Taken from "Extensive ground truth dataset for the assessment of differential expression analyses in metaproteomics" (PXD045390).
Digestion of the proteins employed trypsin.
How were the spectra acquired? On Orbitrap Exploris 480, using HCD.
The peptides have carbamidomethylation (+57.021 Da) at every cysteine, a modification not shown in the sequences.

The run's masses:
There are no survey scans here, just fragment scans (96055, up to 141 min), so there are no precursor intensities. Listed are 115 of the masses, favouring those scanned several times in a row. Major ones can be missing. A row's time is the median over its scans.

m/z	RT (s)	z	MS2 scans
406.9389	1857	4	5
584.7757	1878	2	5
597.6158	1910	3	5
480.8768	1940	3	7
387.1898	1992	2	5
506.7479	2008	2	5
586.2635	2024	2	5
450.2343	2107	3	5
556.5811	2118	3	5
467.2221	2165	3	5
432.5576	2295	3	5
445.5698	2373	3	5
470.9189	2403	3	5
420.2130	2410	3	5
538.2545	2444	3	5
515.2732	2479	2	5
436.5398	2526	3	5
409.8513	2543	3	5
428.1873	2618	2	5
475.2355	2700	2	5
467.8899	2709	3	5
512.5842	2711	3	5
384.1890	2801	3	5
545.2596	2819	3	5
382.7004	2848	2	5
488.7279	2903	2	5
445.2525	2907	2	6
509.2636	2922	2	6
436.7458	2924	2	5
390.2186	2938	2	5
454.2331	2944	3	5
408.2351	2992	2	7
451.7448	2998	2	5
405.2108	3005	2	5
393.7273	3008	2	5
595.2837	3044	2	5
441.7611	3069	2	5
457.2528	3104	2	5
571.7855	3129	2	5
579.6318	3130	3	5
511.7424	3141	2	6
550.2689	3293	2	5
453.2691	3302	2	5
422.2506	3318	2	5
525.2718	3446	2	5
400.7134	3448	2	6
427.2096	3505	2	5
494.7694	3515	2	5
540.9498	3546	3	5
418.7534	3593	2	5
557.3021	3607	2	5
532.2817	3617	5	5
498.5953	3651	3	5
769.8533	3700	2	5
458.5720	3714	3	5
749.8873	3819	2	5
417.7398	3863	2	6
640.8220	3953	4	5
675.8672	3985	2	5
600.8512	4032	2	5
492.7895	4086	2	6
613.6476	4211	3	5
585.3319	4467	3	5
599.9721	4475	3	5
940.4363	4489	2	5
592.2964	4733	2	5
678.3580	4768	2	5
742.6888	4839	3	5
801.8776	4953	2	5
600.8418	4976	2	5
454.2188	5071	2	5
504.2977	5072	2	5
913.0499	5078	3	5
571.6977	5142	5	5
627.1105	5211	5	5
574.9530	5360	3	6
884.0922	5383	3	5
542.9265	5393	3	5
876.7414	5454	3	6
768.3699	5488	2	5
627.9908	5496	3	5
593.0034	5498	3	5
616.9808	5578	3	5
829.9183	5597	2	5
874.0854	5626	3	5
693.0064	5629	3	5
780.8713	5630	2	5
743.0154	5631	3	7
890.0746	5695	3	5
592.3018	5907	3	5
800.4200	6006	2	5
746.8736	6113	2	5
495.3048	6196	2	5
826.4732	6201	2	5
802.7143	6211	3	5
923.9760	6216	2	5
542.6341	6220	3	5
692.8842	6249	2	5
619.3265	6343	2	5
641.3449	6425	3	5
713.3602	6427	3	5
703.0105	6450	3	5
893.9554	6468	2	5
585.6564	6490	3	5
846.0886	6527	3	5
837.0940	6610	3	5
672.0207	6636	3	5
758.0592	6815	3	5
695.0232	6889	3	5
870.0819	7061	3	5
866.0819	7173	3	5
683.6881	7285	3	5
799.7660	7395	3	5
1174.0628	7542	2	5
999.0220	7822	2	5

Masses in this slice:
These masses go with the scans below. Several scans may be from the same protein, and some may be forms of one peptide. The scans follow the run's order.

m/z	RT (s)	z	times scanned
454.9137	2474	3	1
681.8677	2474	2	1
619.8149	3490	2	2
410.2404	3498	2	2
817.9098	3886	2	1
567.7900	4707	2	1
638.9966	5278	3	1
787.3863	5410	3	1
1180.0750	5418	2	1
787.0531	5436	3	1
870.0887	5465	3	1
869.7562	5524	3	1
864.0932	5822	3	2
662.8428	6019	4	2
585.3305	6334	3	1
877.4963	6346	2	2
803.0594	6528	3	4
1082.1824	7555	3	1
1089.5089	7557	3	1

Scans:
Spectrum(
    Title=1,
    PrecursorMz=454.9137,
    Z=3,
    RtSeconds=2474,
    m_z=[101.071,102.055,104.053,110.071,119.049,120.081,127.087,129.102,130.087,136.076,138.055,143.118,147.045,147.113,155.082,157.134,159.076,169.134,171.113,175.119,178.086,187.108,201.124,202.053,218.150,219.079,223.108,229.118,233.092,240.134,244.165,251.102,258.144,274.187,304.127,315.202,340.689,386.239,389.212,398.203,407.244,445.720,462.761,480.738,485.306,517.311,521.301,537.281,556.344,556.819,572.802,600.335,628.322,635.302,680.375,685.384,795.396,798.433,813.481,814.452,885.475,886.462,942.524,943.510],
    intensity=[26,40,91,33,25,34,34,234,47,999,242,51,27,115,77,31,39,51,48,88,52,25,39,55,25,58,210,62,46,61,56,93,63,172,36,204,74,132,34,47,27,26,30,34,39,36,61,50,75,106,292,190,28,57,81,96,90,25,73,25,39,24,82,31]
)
Peak assignments: y1 (147.113), y2 (218.150), y3 (315.202), y4 (386.239), y5 (485.306), y6 (556.344), y7 (685.384), y8 (813.481), y8++ (407.244), y9 (942.524), y10++ (521.301), y11++ (556.819), y12++ (600.335), b2 (251.102), y1-H2O (129.102), y1-NH3 (130.087), y2-NH3 (201.124), y9-H2O++ (462.761), b2-H2O (233.092), b3-H2O (304.127), b9-NH3++ (480.738), a2 (223.108), int. AV-CO (143.118), int. SA (159.076), int. AV (171.113), int. APA (240.134), int. EK (258.144), imm. E (102.055), imm. Y (136.076)
First choice: YSAVEKEAVAPAK 0.99
Probable co-eluting peptide: IDYKDVR (2+), giving y1 (175.119), b2 (229.118), y2 (274.187), y3 (389.212), y4 (517.311), b5 (635.302), y5 (680.375), y6 (795.396)

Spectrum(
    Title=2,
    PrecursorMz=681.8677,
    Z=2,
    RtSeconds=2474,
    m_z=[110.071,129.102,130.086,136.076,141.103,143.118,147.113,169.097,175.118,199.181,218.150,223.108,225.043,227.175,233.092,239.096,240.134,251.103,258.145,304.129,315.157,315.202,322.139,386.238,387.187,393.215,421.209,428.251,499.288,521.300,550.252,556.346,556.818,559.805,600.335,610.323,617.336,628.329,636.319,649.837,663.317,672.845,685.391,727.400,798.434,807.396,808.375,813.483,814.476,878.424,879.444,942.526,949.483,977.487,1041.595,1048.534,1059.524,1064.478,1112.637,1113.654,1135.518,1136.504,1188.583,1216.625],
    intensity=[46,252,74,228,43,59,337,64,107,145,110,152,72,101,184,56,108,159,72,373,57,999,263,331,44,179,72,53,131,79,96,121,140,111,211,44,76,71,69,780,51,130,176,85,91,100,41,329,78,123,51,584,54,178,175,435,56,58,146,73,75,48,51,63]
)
Same neutral mass as scan 1, at another charge and at about the same time. Recurring here: scan 1's y4, y6, y7, y8, y9, y10++, y11++ and y12++.
Peak assignments: y1 (147.113), y2 (218.150), y3 (315.202), y4 (386.238), y6 (556.346), y7 (685.391), y8 (813.483), y9 (942.526), y10 (1041.595), y10++ (521.300), y11 (1112.637), y11++ (556.818), y12++ (600.335), b2 (251.103), b3 (322.139), b4 (421.209), b5 (550.252), b7 (807.396), b8 (878.424), b9 (977.487), b10 (1048.534), b12 (1216.625), y1-H2O (129.102), y1-NH3 (130.086), b2-H2O (233.092), b3-H2O (304.129), a2 (223.108), a4 (393.215), int. AP-CO (141.103), int. AP (169.097), int. APA (240.134), int. EK (258.145), int. EKE (387.187), int. AVEK (428.251), imm. Y (136.076)
First choice: YSAVEKEAVAPAK 0.99

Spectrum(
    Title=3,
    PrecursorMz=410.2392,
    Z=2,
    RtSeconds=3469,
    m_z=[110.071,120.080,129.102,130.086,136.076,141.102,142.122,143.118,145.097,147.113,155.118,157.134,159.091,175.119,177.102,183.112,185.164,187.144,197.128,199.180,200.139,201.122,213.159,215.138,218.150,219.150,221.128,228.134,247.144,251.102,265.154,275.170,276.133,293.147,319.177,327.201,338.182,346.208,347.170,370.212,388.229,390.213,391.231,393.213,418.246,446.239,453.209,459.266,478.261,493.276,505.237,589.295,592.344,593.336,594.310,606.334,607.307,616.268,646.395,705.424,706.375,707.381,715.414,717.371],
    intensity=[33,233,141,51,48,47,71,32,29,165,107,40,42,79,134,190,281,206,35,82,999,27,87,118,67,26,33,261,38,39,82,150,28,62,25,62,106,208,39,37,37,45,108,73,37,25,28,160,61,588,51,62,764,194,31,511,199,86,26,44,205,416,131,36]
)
Peak assignments: y1 (147.113), y2 (218.150), y3 (275.170), y4 (346.208), y5 (493.276), y5++ (247.144), y6 (592.344), y7 (705.424), b2 (228.134), b3 (327.201), y1-H2O (129.102), y1-NH3 (130.086), y2-NH3 (201.122), a2 (200.139), int. LV-CO (185.164), int. LV (213.159), int. FAG (276.133), int. FAGA (347.170), imm. F (120.080)
First choice: NLVFAGAK 0.99

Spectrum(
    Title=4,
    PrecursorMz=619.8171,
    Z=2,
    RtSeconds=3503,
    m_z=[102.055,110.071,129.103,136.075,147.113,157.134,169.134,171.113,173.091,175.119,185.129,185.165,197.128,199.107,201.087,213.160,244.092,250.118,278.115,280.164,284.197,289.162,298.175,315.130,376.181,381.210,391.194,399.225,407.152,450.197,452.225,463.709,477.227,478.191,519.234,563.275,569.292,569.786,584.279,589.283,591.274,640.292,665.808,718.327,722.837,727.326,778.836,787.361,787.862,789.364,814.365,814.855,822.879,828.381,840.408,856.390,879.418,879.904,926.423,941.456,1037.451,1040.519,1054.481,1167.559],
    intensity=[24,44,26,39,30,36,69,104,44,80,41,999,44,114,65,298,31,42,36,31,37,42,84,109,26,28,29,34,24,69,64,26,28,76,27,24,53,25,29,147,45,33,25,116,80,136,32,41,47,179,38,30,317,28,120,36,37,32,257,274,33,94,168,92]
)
Peak assignments: y1 (147.113), y3 (376.181), y4 (477.227), y5 (640.292), y6 (727.326), y7 (840.408), y8 (941.456), y9 (1040.519), y10++ (569.292), b2 (199.107), b3 (298.175), b4 (399.225), y1-H2O (129.103), b3-H2O (280.164), b4-H2O (381.210), a2 (171.113), imm. Y (136.075)
First choice: TPVTLSYTNDK 0.99
Probable co-eluting peptide: VIAENYLQHAEHYNR (3+), giving y1 (175.119), b2 (213.160), b3 (284.197), y2 (289.162), y3 (452.225), y4 (589.283), y5 (718.327), y6 (789.364), y7 (926.423), y8 (1054.481), y9 (1167.559)

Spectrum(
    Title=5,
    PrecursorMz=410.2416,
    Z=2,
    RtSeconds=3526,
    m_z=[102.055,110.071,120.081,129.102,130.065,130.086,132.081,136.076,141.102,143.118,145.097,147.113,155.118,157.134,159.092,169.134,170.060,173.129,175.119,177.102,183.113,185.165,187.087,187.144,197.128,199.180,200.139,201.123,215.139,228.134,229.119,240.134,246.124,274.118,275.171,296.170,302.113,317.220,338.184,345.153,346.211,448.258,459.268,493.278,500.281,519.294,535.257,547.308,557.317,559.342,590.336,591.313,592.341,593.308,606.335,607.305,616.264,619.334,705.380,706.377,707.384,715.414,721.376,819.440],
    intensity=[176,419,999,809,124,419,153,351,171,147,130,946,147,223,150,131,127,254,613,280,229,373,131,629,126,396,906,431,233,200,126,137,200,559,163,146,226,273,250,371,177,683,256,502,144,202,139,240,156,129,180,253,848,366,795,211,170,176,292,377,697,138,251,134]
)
The same precursor as scan 3. Shared peaks include scan 3's b2, y1, y3, y4, y5 and y6.
Peak assignments: y1 (147.113), y3 (275.171), y4 (346.211), y5 (493.278), y6 (592.341), b2 (228.134), y1-H2O (129.102), y1-NH3 (130.086), y2-NH3 (201.123), a2 (200.139), imm. F (120.081)
First choice: NLVFAGAK 0.99

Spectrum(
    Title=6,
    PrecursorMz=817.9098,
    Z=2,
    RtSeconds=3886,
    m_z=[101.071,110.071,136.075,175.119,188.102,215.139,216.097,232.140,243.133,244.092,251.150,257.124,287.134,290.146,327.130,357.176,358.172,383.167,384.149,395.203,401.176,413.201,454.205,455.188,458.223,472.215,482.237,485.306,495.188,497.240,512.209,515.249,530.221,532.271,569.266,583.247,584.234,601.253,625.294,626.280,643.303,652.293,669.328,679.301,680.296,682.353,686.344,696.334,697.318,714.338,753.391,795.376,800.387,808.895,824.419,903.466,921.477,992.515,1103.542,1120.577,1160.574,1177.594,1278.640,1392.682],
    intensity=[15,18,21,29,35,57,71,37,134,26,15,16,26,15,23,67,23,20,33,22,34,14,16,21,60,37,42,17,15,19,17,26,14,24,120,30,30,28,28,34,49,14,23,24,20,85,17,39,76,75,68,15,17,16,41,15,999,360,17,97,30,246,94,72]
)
Peak assignments: y1 (175.119), y2 (232.140), y3 (395.203), y4 (482.237), y5 (569.266), y6 (682.353), y7 (753.391), y8 (824.419), y9 (921.477), y10 (992.515), y11 (1120.577), y12 (1177.594), y13 (1278.640), y14 (1392.682), b2 (243.133), b3 (357.176), b4 (458.223), b5 (515.249), b6 (643.303), b7 (714.338), y9-H2O (903.466), y11-NH3 (1103.542), y12-NH3 (1160.574), b5-H2O (497.240), b6-H2O (625.294), b6-NH3 (626.280), b7-H2O (696.334), b7-NH3 (697.318), a2 (215.139), a7 (686.344), int. NT-CO (188.102), int. NT (216.097), int. EN (244.092), int. GQA (257.124), int. TGQ (287.134), int. TGQA (358.172), int. NTGQ (401.176), imm. Q (101.071), imm. Y (136.075)
First choice: IENTGQAPAALSSYGR 0.99

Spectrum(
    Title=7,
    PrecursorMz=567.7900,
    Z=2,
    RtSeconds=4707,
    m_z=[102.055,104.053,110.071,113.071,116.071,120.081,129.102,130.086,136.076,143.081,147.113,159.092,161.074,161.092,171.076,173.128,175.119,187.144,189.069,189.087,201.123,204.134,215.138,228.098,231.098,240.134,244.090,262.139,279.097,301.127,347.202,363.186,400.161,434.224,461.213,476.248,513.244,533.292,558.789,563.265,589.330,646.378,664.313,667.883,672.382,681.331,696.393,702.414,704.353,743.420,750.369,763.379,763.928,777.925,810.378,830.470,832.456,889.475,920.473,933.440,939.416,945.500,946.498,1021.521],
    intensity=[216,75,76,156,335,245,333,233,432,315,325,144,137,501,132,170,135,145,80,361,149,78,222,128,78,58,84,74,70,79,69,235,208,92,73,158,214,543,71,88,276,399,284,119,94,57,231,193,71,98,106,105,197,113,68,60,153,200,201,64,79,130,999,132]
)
Peak assignments: y1 (147.113), y2 (262.139), y3 (363.186), y5 (533.292), y6 (646.378), y7 (832.456), y8 (889.475), y9 (946.498), b2 (189.087), y1-H2O (129.102), y1-NH3 (130.086), b2-H2O (171.076), b3-H2O (228.098), a2 (161.092), p-H2O++ (558.789), int. GGW (301.127), imm. W (159.092)
First choice: STGGWLGITDK 0.99
Probable co-eluting peptide: DFHIPAEEVTETEGK (3+), giving y2 (204.134), b3 (400.161), y4 (434.224), b4 (513.244), y5 (563.265), y6 (664.313), b6 (681.331), y7 (763.379), b7 (810.378), b8 (939.416)

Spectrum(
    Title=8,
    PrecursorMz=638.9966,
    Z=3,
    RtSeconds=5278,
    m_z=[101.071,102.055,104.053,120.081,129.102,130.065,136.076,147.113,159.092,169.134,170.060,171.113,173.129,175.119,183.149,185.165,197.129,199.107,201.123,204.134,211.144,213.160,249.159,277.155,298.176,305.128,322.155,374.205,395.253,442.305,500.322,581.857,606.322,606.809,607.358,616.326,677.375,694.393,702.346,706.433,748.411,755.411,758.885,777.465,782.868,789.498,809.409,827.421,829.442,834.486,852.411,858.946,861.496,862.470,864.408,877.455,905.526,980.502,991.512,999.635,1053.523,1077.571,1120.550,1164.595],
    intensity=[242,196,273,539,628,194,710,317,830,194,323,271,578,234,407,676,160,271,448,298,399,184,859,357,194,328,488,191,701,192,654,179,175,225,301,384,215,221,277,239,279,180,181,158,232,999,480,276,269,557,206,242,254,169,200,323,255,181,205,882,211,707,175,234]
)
Peak assignments: y1 (175.119), y6 (694.393), y12++ (702.346), y13++ (758.885), y14++ (809.409), y15++ (858.946), b2 (199.107), b3 (298.176), a2 (171.113), imm. F (120.081), imm. Y (136.076)
First choice: TPVTLSYTN(deam)DKGLTFTR 0.70; alternatively other 0.30

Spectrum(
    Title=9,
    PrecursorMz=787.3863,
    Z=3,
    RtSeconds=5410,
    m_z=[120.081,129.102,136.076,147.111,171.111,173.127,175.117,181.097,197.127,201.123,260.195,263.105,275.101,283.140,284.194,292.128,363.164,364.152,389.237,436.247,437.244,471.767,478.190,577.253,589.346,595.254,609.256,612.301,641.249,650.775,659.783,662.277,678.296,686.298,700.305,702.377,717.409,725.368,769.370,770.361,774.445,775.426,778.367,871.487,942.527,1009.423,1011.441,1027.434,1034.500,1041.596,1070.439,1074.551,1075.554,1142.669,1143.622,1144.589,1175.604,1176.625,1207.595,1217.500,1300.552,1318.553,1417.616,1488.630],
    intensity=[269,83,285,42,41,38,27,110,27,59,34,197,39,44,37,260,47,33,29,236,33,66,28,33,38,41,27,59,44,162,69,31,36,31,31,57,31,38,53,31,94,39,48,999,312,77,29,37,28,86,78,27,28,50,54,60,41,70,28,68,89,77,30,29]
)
Peak assignments: y1 (147.111), y2 (260.195), y3 (389.237), y5 (589.346), y6 (717.409), y7 (774.445), y8 (871.487), y8++ (436.247), y9 (942.527), y9++ (471.767), y10 (1041.596), y19++ (1034.500), b2 (292.128), b3 (363.164), b4 (478.190), b5 (641.249), b9 (1070.439), b10 (1217.500), b10++ (609.256), b11 (1318.553), b11++ (659.783), b12 (1417.616), b13 (1488.630), y1-H2O (129.102), b2-NH3 (275.101), b11-H2O (1300.552), b11-H2O++ (650.775), b12-H2O++ (700.305), int. VA (171.111), int. TV-CO (173.127), int. TV (201.123), int. PGQ (283.140), imm. F (120.081), imm. Y (136.076)
First choice: YQADYKDDAFTVAPGQSIELK via the M+1 peak 0.80; alternatively YQADYKDDAFTVAPGQSLELK via the M+1 peak 0.20

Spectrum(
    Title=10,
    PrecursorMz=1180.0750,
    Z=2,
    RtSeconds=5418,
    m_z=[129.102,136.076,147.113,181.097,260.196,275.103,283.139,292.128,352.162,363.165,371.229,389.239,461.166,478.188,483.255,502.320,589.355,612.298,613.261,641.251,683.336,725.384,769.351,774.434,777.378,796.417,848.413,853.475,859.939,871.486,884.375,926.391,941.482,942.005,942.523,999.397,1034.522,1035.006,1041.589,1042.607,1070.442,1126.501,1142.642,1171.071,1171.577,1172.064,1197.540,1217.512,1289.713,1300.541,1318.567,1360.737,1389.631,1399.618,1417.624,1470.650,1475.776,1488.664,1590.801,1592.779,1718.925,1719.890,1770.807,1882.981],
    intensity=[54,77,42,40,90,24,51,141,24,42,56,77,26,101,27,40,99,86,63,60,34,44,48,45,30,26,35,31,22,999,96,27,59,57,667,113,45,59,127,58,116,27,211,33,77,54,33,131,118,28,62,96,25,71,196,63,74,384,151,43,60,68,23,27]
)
Peak assignments: y1 (147.113), y2 (260.196), y3 (389.239), y4 (502.320), y5 (589.355), y7 (774.434), y8 (871.486), y9 (942.523), y10 (1041.589), y11 (1142.642), y12 (1289.713), y13 (1360.737), y14 (1475.776), y15 (1590.801), y16++ (859.939), y17++ (941.482), y19++ (1034.522), b2 (292.128), b3 (363.165), b4 (478.188), b5 (641.251), b6 (769.351), b7 (884.375), b8 (999.397), b9 (1070.442), b10 (1217.512), b11 (1318.567), b12 (1417.624), b13 (1488.664), b16 (1770.807), y1-H2O (129.102), y3-H2O (371.229), y8-H2O (853.475), b2-NH3 (275.103), b4-NH3 (461.166), b11-H2O (1300.541), b12-H2O (1399.618), b13-H2O (1470.650), a5 (613.261), a12 (1389.631), p-H2O++ (1171.071), int. PGQ (283.139), int. PGQSI (483.255), int. PGQSIE (612.298), imm. Y (136.076), p-H2O++ isotope (1171.577)
First choice: YQADYKDDAFTVAPGQSIELK 0.65; alternatively YQADYKDDAFTVAPGQSLELK 0.30

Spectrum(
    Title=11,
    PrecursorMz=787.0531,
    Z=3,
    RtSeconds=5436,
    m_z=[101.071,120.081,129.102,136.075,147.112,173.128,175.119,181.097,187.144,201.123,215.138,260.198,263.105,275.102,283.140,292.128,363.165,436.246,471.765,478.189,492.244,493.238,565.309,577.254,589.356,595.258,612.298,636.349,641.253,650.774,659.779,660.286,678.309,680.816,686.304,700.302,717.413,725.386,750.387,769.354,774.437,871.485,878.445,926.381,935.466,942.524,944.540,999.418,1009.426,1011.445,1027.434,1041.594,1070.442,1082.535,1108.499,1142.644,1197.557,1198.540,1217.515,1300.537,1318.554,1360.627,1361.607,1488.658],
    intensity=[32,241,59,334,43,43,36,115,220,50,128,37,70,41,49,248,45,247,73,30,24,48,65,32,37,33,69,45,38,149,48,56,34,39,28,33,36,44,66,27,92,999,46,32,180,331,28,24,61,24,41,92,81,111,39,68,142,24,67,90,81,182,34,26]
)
Peak assignments: y1 (147.112), y2 (260.198), y5 (589.356), y6 (717.413), y7 (774.437), y8 (871.485), y8++ (436.246), y9 (942.524), y9++ (471.765), y10 (1041.594), y11 (1142.644), b2 (292.128), b3 (363.165), b4 (478.189), b5 (641.253), b6 (769.354), b8 (999.418), b9 (1070.442), b10 (1217.515), b11 (1318.554), b11++ (659.779), b13 (1488.658), y1-H2O (129.102), y12-H2O++ (636.349), b2-NH3 (275.102), b11-H2O (1300.537), b11-H2O++ (650.774), b12-H2O++ (700.302), int. TV-CO (173.128), int. TV (201.123), int. PGQ (283.140), int. PGQSIE (612.298), imm. Q (101.071), imm. F (120.081), imm. Y (136.075), b11++ isotope (660.286)
First choice: YQADYKDDAFTVAPGQSIELK 0.65; alternatively YQADYKDDAFTVAPGQSLELK 0.30
Probable co-eluting peptide: TIYDFGQNAGGYIR (2+), giving y1 (175.119), b2 (215.138), y5 (565.309), y7 (750.387), y8 (878.445), y9 (935.466), y10 (1082.535), y11 (1197.557), y12 (1360.627)

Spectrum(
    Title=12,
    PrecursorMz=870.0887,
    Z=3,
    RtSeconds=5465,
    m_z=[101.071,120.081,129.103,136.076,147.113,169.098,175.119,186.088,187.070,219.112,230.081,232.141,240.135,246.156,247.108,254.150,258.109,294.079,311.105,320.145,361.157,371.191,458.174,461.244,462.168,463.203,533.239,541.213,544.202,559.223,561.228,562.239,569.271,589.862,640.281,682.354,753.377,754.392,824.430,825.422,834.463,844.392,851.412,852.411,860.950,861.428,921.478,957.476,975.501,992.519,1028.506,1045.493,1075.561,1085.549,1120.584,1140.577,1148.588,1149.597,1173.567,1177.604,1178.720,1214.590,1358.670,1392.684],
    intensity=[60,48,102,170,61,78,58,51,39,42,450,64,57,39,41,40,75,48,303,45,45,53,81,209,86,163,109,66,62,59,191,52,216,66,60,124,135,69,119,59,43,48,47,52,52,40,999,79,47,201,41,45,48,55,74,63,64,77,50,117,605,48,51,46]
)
Peak assignments: y1 (175.119), y2 (232.141), y5 (569.271), y6 (682.354), y7 (753.377), y8 (824.430), y9 (921.478), y9++ (461.244), y10 (992.519), y11 (1120.584), y12 (1177.604), y14 (1392.684), y22++ (1148.588), b2 (311.105), b3 (458.174), b4 (559.223), b9 (1085.549), b10 (1214.590), y10-NH3 (975.501), b2-CH4SO (247.108), b4-H2O (541.213), b5-H2O (640.281), int. AP (169.098), int. GQ (186.088), int. AD (187.070), int. APA (240.135), imm. Q (101.071), imm. F (120.081), imm. Y (136.076)
First choice: YM(ox)FTVADKIENTGQAPAALSSYGR via the M+2 peak 0.95

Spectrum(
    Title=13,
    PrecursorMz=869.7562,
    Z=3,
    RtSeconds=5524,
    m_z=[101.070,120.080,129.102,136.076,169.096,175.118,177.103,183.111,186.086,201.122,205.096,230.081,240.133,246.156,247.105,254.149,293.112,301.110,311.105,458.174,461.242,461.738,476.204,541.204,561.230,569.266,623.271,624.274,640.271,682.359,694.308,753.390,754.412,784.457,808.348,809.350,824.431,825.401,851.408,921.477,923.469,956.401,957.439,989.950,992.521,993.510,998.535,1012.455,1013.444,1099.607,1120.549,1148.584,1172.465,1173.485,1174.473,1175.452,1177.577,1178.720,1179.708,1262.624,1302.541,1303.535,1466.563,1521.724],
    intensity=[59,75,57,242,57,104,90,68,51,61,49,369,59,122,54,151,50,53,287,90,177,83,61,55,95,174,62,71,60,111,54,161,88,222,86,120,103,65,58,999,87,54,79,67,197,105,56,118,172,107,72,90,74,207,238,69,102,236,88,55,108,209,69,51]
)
Peak assignments: y1 (175.118), y5 (569.266), y6 (682.359), y7 (753.390), y8 (824.431), y9 (921.477), y9++ (461.242), y10 (992.521), y12 (1177.577), y15 (1521.724), y22++ (1148.584), b2 (311.105), b3 (458.174), b2-CH4SO (247.105), b4-H2O (541.204), b5-H2O (640.271), int. APA (240.133), imm. Q (101.070), imm. F (120.080), imm. Y (136.076)
First choice: YM(ox)FTVADKIENTGQAPAALSSYGR via the M+1 peak 0.90

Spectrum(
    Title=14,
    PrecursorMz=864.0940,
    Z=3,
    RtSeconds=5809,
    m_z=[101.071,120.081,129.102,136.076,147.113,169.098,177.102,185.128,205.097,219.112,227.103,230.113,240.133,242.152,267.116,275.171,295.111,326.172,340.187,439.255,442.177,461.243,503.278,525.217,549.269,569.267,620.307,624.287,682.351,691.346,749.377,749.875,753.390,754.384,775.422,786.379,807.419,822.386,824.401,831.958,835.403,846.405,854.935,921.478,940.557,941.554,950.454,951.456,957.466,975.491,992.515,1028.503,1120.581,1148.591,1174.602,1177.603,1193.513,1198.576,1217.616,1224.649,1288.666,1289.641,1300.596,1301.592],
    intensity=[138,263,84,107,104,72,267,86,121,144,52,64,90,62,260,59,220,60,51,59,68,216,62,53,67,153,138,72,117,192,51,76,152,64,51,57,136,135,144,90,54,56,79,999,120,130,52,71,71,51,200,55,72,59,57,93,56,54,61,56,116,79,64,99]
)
Against scan 6, this peptide measures about 955.46 Da heavier. Shared peaks include that scan's y5, y6, y7, y9, y10, y11 and y12. Shifted by that mass: that scan's b2 to 1198.576 (b10 here).
Peak assignments: y5 (569.267), y6 (682.351), y7 (753.390), y9 (921.478), y9++ (461.243), y10 (992.515), y11 (1120.581), y12 (1177.603), y22++ (1148.591), b2 (295.111), b3 (442.177), b10 (1198.576), b15++ (835.403), y10-NH3 (975.491), b4-H2O (525.217), b5-H2O (624.287), a2 (267.116), int. AP (169.098), int. AL (185.128), int. APA (240.133), imm. Q (101.071), imm. F (120.081), imm. Y (136.076)
First choice: YMFTVADKIENTGQAPAALSSYGR 0.90
Probable co-eluting peptide: GFTQDDAHIFCTDEQMAAECLK (3+), giving y1 (147.113), b2 (205.097), y4 (549.269), y5 (620.307), y6 (691.346), y7 (822.386)

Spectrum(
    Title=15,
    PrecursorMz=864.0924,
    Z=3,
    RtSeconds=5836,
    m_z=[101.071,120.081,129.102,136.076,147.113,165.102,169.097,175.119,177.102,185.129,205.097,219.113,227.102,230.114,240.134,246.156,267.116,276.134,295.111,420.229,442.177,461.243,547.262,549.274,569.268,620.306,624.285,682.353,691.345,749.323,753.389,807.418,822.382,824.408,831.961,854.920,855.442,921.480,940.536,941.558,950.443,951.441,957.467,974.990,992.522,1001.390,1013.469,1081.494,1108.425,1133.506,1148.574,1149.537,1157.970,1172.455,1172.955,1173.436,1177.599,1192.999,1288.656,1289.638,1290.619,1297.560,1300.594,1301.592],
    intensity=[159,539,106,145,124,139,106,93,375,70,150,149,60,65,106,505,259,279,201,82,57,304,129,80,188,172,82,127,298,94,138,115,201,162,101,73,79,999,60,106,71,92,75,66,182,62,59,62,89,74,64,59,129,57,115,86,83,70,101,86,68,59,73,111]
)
Same precursor as scan 14 and at about the same time. Shared peaks include scan 14's y5, y6, y7, y9, y9++, y10, y12 and y22++.
Peak assignments: y1 (175.119), y5 (569.268), y6 (682.353), y7 (753.389), y9 (921.480), y9++ (461.243), y10 (992.522), y12 (1177.599), y19++ (974.990), y22++ (1148.574), b2 (295.111), b3 (442.177), y5-H2O++ (276.134), b5-H2O (624.285), a2 (267.116), int. AP (169.097), int. AL (185.129), int. APA (240.134), imm. Q (101.071), imm. F (120.081), imm. Y (136.076)
First choice: YMFTVADKIENTGQAPAALSSYGR 0.90
Probable co-eluting peptide: GFTQDDAHIFCTDEQMAAECLK (3+), giving y1 (147.113), b2 (205.097), y3 (420.229), y4 (549.274), y5 (620.306), y6 (691.345), y7 (822.382), y8 (950.443)

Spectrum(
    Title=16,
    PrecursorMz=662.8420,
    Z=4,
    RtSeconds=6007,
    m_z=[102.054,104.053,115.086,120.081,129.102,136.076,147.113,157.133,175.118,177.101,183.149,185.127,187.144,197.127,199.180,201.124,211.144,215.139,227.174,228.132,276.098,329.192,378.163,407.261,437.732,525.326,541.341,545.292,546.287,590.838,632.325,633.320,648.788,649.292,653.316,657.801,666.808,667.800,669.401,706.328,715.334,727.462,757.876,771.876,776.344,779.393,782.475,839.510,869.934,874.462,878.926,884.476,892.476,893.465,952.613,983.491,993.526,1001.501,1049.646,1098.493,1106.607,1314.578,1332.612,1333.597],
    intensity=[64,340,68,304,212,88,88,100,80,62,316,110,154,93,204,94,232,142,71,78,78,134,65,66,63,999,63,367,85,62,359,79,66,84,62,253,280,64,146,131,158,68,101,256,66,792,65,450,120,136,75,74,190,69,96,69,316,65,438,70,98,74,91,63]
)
Peak assignments: y1 (147.113), y5 (545.292), y6 (632.325), y7 (779.393), y8 (892.476), y9 (993.526), y10 (1106.607), b12 (1332.612), b12++ (666.808), b13++ (715.334), b14++ (771.876), y1-H2O (129.102), y8-H2O (874.462), y8-H2O++ (437.732), b12-H2O++ (657.801), b13-H2O++ (706.328), b16-H2O++ (869.934), int. PI-CO (183.149), int. IT-CO (187.144), int. IT-H2O (197.127), int. II-CO (199.180), int. TV (201.124), int. PI (211.144), int. IT (215.139), int. II (227.174), imm. E (102.054), imm. F (120.081), imm. Y (136.076)
First choice: LKGYHETVDDSSPIITLFSPAETK 0.90
Probable co-eluting peptide: SGMPIGLQIVGPR (2+), giving y1 (175.118), y3 (329.192), y6 (669.401), y8 (839.510), y10 (1049.646)

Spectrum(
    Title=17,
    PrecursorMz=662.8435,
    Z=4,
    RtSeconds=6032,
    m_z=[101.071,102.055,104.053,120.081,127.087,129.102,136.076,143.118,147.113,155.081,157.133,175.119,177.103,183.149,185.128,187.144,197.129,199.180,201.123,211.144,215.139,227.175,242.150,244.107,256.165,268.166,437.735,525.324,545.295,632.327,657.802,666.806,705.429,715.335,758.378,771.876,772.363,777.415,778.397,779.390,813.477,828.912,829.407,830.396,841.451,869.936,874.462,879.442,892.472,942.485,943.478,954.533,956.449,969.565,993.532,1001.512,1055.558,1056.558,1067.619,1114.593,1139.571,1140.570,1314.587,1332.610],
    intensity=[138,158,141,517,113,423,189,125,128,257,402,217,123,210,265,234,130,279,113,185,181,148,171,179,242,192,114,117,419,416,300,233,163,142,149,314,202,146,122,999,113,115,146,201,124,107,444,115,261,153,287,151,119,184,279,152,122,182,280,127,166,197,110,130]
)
Same precursor as scan 16 and at about the same time. Shared peaks include scan 16's b13++, b14++, y1, y5, y6, y7, y8 and y9.
Peak assignments: y1 (147.113), y5 (545.295), y6 (632.327), y7 (779.390), y8 (892.472), y9 (993.532), b12 (1332.610), b12++ (666.806), b13++ (715.335), b14++ (771.876), y1-H2O (129.102), y8-H2O (874.462), y8-H2O++ (437.735), b12-H2O (1314.587), b12-H2O++ (657.802), b16-H2O++ (869.936), imm. E (102.055), imm. F (120.081), imm. Y (136.076)
First choice: LKGYHETVDDSSPIITLFSPAETK 0.90

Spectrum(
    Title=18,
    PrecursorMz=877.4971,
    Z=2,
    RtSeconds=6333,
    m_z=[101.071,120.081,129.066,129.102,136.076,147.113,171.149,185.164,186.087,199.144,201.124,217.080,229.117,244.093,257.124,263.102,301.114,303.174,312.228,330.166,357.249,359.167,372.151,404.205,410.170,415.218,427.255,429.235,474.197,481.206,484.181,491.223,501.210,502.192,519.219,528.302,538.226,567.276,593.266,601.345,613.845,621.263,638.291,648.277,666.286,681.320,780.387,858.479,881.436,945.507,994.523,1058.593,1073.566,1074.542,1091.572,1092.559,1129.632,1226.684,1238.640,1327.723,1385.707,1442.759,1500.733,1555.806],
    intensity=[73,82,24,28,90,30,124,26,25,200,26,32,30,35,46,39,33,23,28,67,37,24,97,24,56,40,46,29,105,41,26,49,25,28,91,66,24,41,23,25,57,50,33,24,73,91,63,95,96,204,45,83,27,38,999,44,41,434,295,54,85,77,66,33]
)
Peak assignments: y3 (303.174), y6 (601.345), y9 (858.479), y10 (945.507), y11 (1058.593), y12 (1129.632), y13 (1226.684), y13++ (613.845), y14 (1327.723), y15 (1442.759), b2 (199.144), b3 (312.228), b4 (427.255), b5 (528.302), a2 (171.149), int. IDT (330.166), int. VIDT (429.235)
First choice: VVIDTPALSGSINLAGAR 0.99

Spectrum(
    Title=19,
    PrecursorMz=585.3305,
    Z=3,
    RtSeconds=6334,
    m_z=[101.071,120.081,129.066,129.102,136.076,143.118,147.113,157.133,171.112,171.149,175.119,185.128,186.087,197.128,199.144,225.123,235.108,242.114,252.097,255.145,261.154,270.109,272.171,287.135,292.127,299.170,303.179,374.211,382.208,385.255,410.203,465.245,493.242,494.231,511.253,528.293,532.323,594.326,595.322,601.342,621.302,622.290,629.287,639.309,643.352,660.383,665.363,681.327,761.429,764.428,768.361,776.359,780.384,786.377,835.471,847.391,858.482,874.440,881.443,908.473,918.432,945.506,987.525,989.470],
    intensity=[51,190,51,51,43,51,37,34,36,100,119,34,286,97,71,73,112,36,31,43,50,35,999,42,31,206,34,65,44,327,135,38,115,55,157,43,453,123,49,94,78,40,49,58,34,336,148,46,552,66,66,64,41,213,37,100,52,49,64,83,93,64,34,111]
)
The same neutral mass as scan 18, in a different charge state and at about the same time. The peaks in common include scan 18's b2, b5, y3, y6, y9 and y10.
Peak assignments: y1 (175.119), y3 (303.179), y4 (374.211), y6 (601.342), y9 (858.482), y10 (945.506), b2 (199.144), b5 (528.293), a2 (171.149)
First choice: VVIDTPALSGSINLAGAR 0.90
Probable co-eluting peptide: LREDDFAAAVAGYLNK (3+), giving y1 (147.113), y2 (261.154), y5 (594.326), b5 (629.287), y6 (665.363), y7 (764.428), b6 (776.359), y8 (835.471), b7 (847.391), b8 (918.432), b9 (989.470)

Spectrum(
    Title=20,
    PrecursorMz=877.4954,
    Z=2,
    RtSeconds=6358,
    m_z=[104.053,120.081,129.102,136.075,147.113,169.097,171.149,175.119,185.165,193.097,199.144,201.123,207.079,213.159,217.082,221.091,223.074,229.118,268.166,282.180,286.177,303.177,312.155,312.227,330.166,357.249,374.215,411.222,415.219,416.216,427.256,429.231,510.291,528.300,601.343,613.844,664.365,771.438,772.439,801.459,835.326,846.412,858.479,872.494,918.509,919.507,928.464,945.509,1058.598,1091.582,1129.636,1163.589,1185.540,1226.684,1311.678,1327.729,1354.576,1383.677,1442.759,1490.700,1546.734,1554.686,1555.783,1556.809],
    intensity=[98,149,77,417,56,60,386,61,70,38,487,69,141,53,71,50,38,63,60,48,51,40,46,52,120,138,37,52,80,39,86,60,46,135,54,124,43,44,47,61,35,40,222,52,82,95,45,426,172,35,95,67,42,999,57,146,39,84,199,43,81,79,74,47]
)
Same precursor as scan 18 and at about the same time. Shared peaks include that scan's y9, y10, y11, y12, y13, y13++, y14 and y15.
Peak assignments: y1 (175.119), y3 (303.177), y4 (374.215), y6 (601.343), y8 (801.459), y9 (858.479), y10 (945.509), y11 (1058.598), y12 (1129.636), y13 (1226.684), y13++ (613.844), y14 (1327.729), y14++ (664.365), y15 (1442.759), b2 (199.144), b3 (312.227), b4 (427.256), b5 (528.300), b5-H2O (510.291), a2 (171.149), int. PA (169.097), int. VI-CO (185.165), int. LS (201.123), int. VI (213.159), int. DT (217.082), int. ID (229.118), int. PAL (282.180), int. IDT-H2O (312.155), int. IDT (330.166), int. VIDT (429.231)
First choice: VVIDTPALSGSINLAGAR 0.99

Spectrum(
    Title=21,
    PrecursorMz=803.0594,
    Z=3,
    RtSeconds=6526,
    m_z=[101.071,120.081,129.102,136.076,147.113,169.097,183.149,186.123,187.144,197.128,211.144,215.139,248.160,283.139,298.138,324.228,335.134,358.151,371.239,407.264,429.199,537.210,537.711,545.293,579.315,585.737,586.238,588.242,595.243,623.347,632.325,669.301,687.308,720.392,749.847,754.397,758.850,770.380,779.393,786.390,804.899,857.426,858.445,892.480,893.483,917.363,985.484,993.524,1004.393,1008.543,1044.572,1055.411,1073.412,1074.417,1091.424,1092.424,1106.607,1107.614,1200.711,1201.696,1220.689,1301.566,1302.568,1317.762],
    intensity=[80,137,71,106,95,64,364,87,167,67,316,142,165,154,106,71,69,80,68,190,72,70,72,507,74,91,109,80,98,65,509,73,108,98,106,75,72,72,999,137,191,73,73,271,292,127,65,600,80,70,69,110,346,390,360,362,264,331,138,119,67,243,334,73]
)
Compared with scan 16, this peptide measures about 241.18 Da lighter. Recurring here: that scan's y1, y5, y6, y7, y8, y9 and y10. Moved by the same mass: that scan's b12 to 1091.424 (b10 here).
Peak assignments: y1 (147.113), y2 (248.160), y5 (545.293), y6 (632.325), y7 (779.393), y8 (892.480), y9 (993.524), y10 (1106.607), b3 (358.151), b5 (588.242), b6 (687.308), b8 (917.363), b9 (1004.393), b10 (1091.424), b12 (1301.566), y1-H2O (129.102), b6-H2O (669.301), b10-H2O (1073.412), b10-H2O++ (537.210), b11-H2O++ (585.737), int. PA (169.097), int. PI-CO (183.149), int. IT-CO (187.144), int. IT-H2O (197.128), int. PI (211.144), int. IT (215.139), int. PAE (298.138), int. PII (324.228), imm. F (120.081), imm. Y (136.076), b10-H2O++ isotope (537.711), b11-H2O++ isotope (586.238), y8 isotope (893.483), b10-H2O isotope (1074.417), b10 isotope (1092.424), y10 isotope (1107.614), b12 isotope (1302.568)
First choice: GYHETVDDSSPIITLFSPAETK 0.99

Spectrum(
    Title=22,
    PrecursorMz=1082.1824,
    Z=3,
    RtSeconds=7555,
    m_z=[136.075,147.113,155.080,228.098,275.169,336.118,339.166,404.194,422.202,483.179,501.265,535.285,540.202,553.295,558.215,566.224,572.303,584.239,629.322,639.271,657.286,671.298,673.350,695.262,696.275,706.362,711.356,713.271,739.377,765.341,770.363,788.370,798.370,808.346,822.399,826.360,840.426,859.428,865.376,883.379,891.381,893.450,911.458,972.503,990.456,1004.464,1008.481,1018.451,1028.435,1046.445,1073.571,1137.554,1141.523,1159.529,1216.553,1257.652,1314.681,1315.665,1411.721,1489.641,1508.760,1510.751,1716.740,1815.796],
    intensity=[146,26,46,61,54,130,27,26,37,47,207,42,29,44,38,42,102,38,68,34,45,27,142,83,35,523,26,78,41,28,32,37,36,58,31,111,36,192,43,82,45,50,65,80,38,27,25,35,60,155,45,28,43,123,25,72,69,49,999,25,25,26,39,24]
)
Peak assignments: y1 (147.113), y3 (275.169), y5 (501.265), y6 (572.303), y7 (673.350), y8 (859.428), y9 (972.503), y10 (1073.571), y12 (1257.652), y12++ (629.322), y13 (1314.681), y14 (1411.721), y14++ (706.362), b3 (336.118), b4 (483.179), b5 (584.239), b6 (713.271), b7 (826.360), b8 (883.379), b9 (1046.445), b10 (1159.529), b11 (1216.553), b14 (1489.641), b5-H2O (566.224), b6-H2O (695.262), b7-H2O (808.346), b8-H2O (865.376), b9-H2O (1028.435), b10-H2O (1141.523), b17-H2O (1716.740), b18-H2O (1815.796), a7 (798.370), a9 (1018.451), int. PG (155.080), int. PGPS (339.166), int. PGPSTL (553.295), imm. Y (136.075)
First choice: DGYFTELGYIGSDATGSVPGPSTLWTAPEGAK 0.99

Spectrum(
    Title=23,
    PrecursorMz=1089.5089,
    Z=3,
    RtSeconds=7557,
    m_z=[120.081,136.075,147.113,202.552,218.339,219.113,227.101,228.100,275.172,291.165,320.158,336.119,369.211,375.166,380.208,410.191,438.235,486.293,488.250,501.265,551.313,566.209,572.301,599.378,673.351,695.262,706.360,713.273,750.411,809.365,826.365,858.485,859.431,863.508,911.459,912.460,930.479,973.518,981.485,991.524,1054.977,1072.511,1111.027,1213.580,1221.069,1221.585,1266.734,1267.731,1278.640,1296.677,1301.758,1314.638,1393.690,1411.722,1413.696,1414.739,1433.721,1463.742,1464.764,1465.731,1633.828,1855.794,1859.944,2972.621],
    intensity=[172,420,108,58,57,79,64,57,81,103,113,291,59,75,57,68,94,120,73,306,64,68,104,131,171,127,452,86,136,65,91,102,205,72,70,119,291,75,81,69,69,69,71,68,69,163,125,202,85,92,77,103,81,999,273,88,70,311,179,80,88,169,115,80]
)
Peak assignments: y1 (147.113), y3 (275.172), y5 (501.265), y6 (572.301), y7 (673.351), y8 (859.431), y14 (1411.722), y14++ (706.360), y23++ (1111.027), y25++ (1221.069), b3 (336.119), b6 (713.273), b7 (826.365), b18 (1855.794), y13-H2O (1296.677), y14-H2O (1393.690), b6-H2O (695.262), int. PE (227.101), int. STLW (488.250), imm. F (120.081), imm. Y (136.075)
First choice: DGYFTELGYIGSDATGSVPGPSTLWTAPEGAK, carrying a sodium ion in place of a proton (+21.982 Da) at an undetermined site 0.40; alternatively other 0.60

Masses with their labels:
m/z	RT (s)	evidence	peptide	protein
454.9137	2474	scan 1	YSAVEKEAVAPAK	yidC
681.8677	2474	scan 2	YSAVEKEAVAPAK	yidC
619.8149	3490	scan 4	TPVTLSYTNDK	yidC
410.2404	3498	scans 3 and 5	NLVFAGAK	yidC
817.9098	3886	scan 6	IENTGQAPAALSSYGR	yidC
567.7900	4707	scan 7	STGGWLGITDK	yidC
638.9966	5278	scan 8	TPVTLSYTN(deam)DKGLTFTR (uncertain)	yidC, if the peptide is right
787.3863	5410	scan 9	YQADYKDDAFTVAPGQSIELK via the M+1 peak (I or L uncertain)	yidC
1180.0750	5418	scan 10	YQADYKDDAFTVAPGQSIELK (I or L uncertain)	yidC
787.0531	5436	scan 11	YQADYKDDAFTVAPGQSIELK (I or L uncertain)	yidC
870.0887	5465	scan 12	YM(ox)FTVADKIENTGQAPAALSSYGR via the M+2 peak	yidC
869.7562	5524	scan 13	YM(ox)FTVADKIENTGQAPAALSSYGR via the M+1 peak	yidC
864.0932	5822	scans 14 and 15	YMFTVADKIENTGQAPAALSSYGR	yidC
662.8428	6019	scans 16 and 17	LKGYHETVDDSSPIITLFSPAETK	yidC
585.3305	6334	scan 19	VVIDTPALSGSINLAGAR	yidC
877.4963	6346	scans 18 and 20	VVIDTPALSGSINLAGAR	yidC
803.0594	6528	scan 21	GYHETVDDSSPIITLFSPAETK	yidC
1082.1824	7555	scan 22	DGYFTELGYIGSDATGSVPGPSTLWTAPEGAK	yidC
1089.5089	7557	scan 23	DGYFTELGYIGSDATGSVPGPSTLWTAPEGAK with a sodium ion in place of a proton (+21.982 Da); the site is not settled (only a guess)	yidC, if the peptide is right

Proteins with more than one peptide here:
- Scans 1, 2, 3, 4, 5, 6, 7, 9, 10, 11, 12, 13, 14, 15, 16, 17, 18, 19, 20, 21 and 22: 11 peptides of Membrane protein insertase YidC (yidC, Q1MM58, Rhizobium johnstonii). These scans cover residues 88-105, 111-166, 171-181, 195-218, 251-274 and 302-330 of its 598 residues. Scans 8 and 23 may belong here too.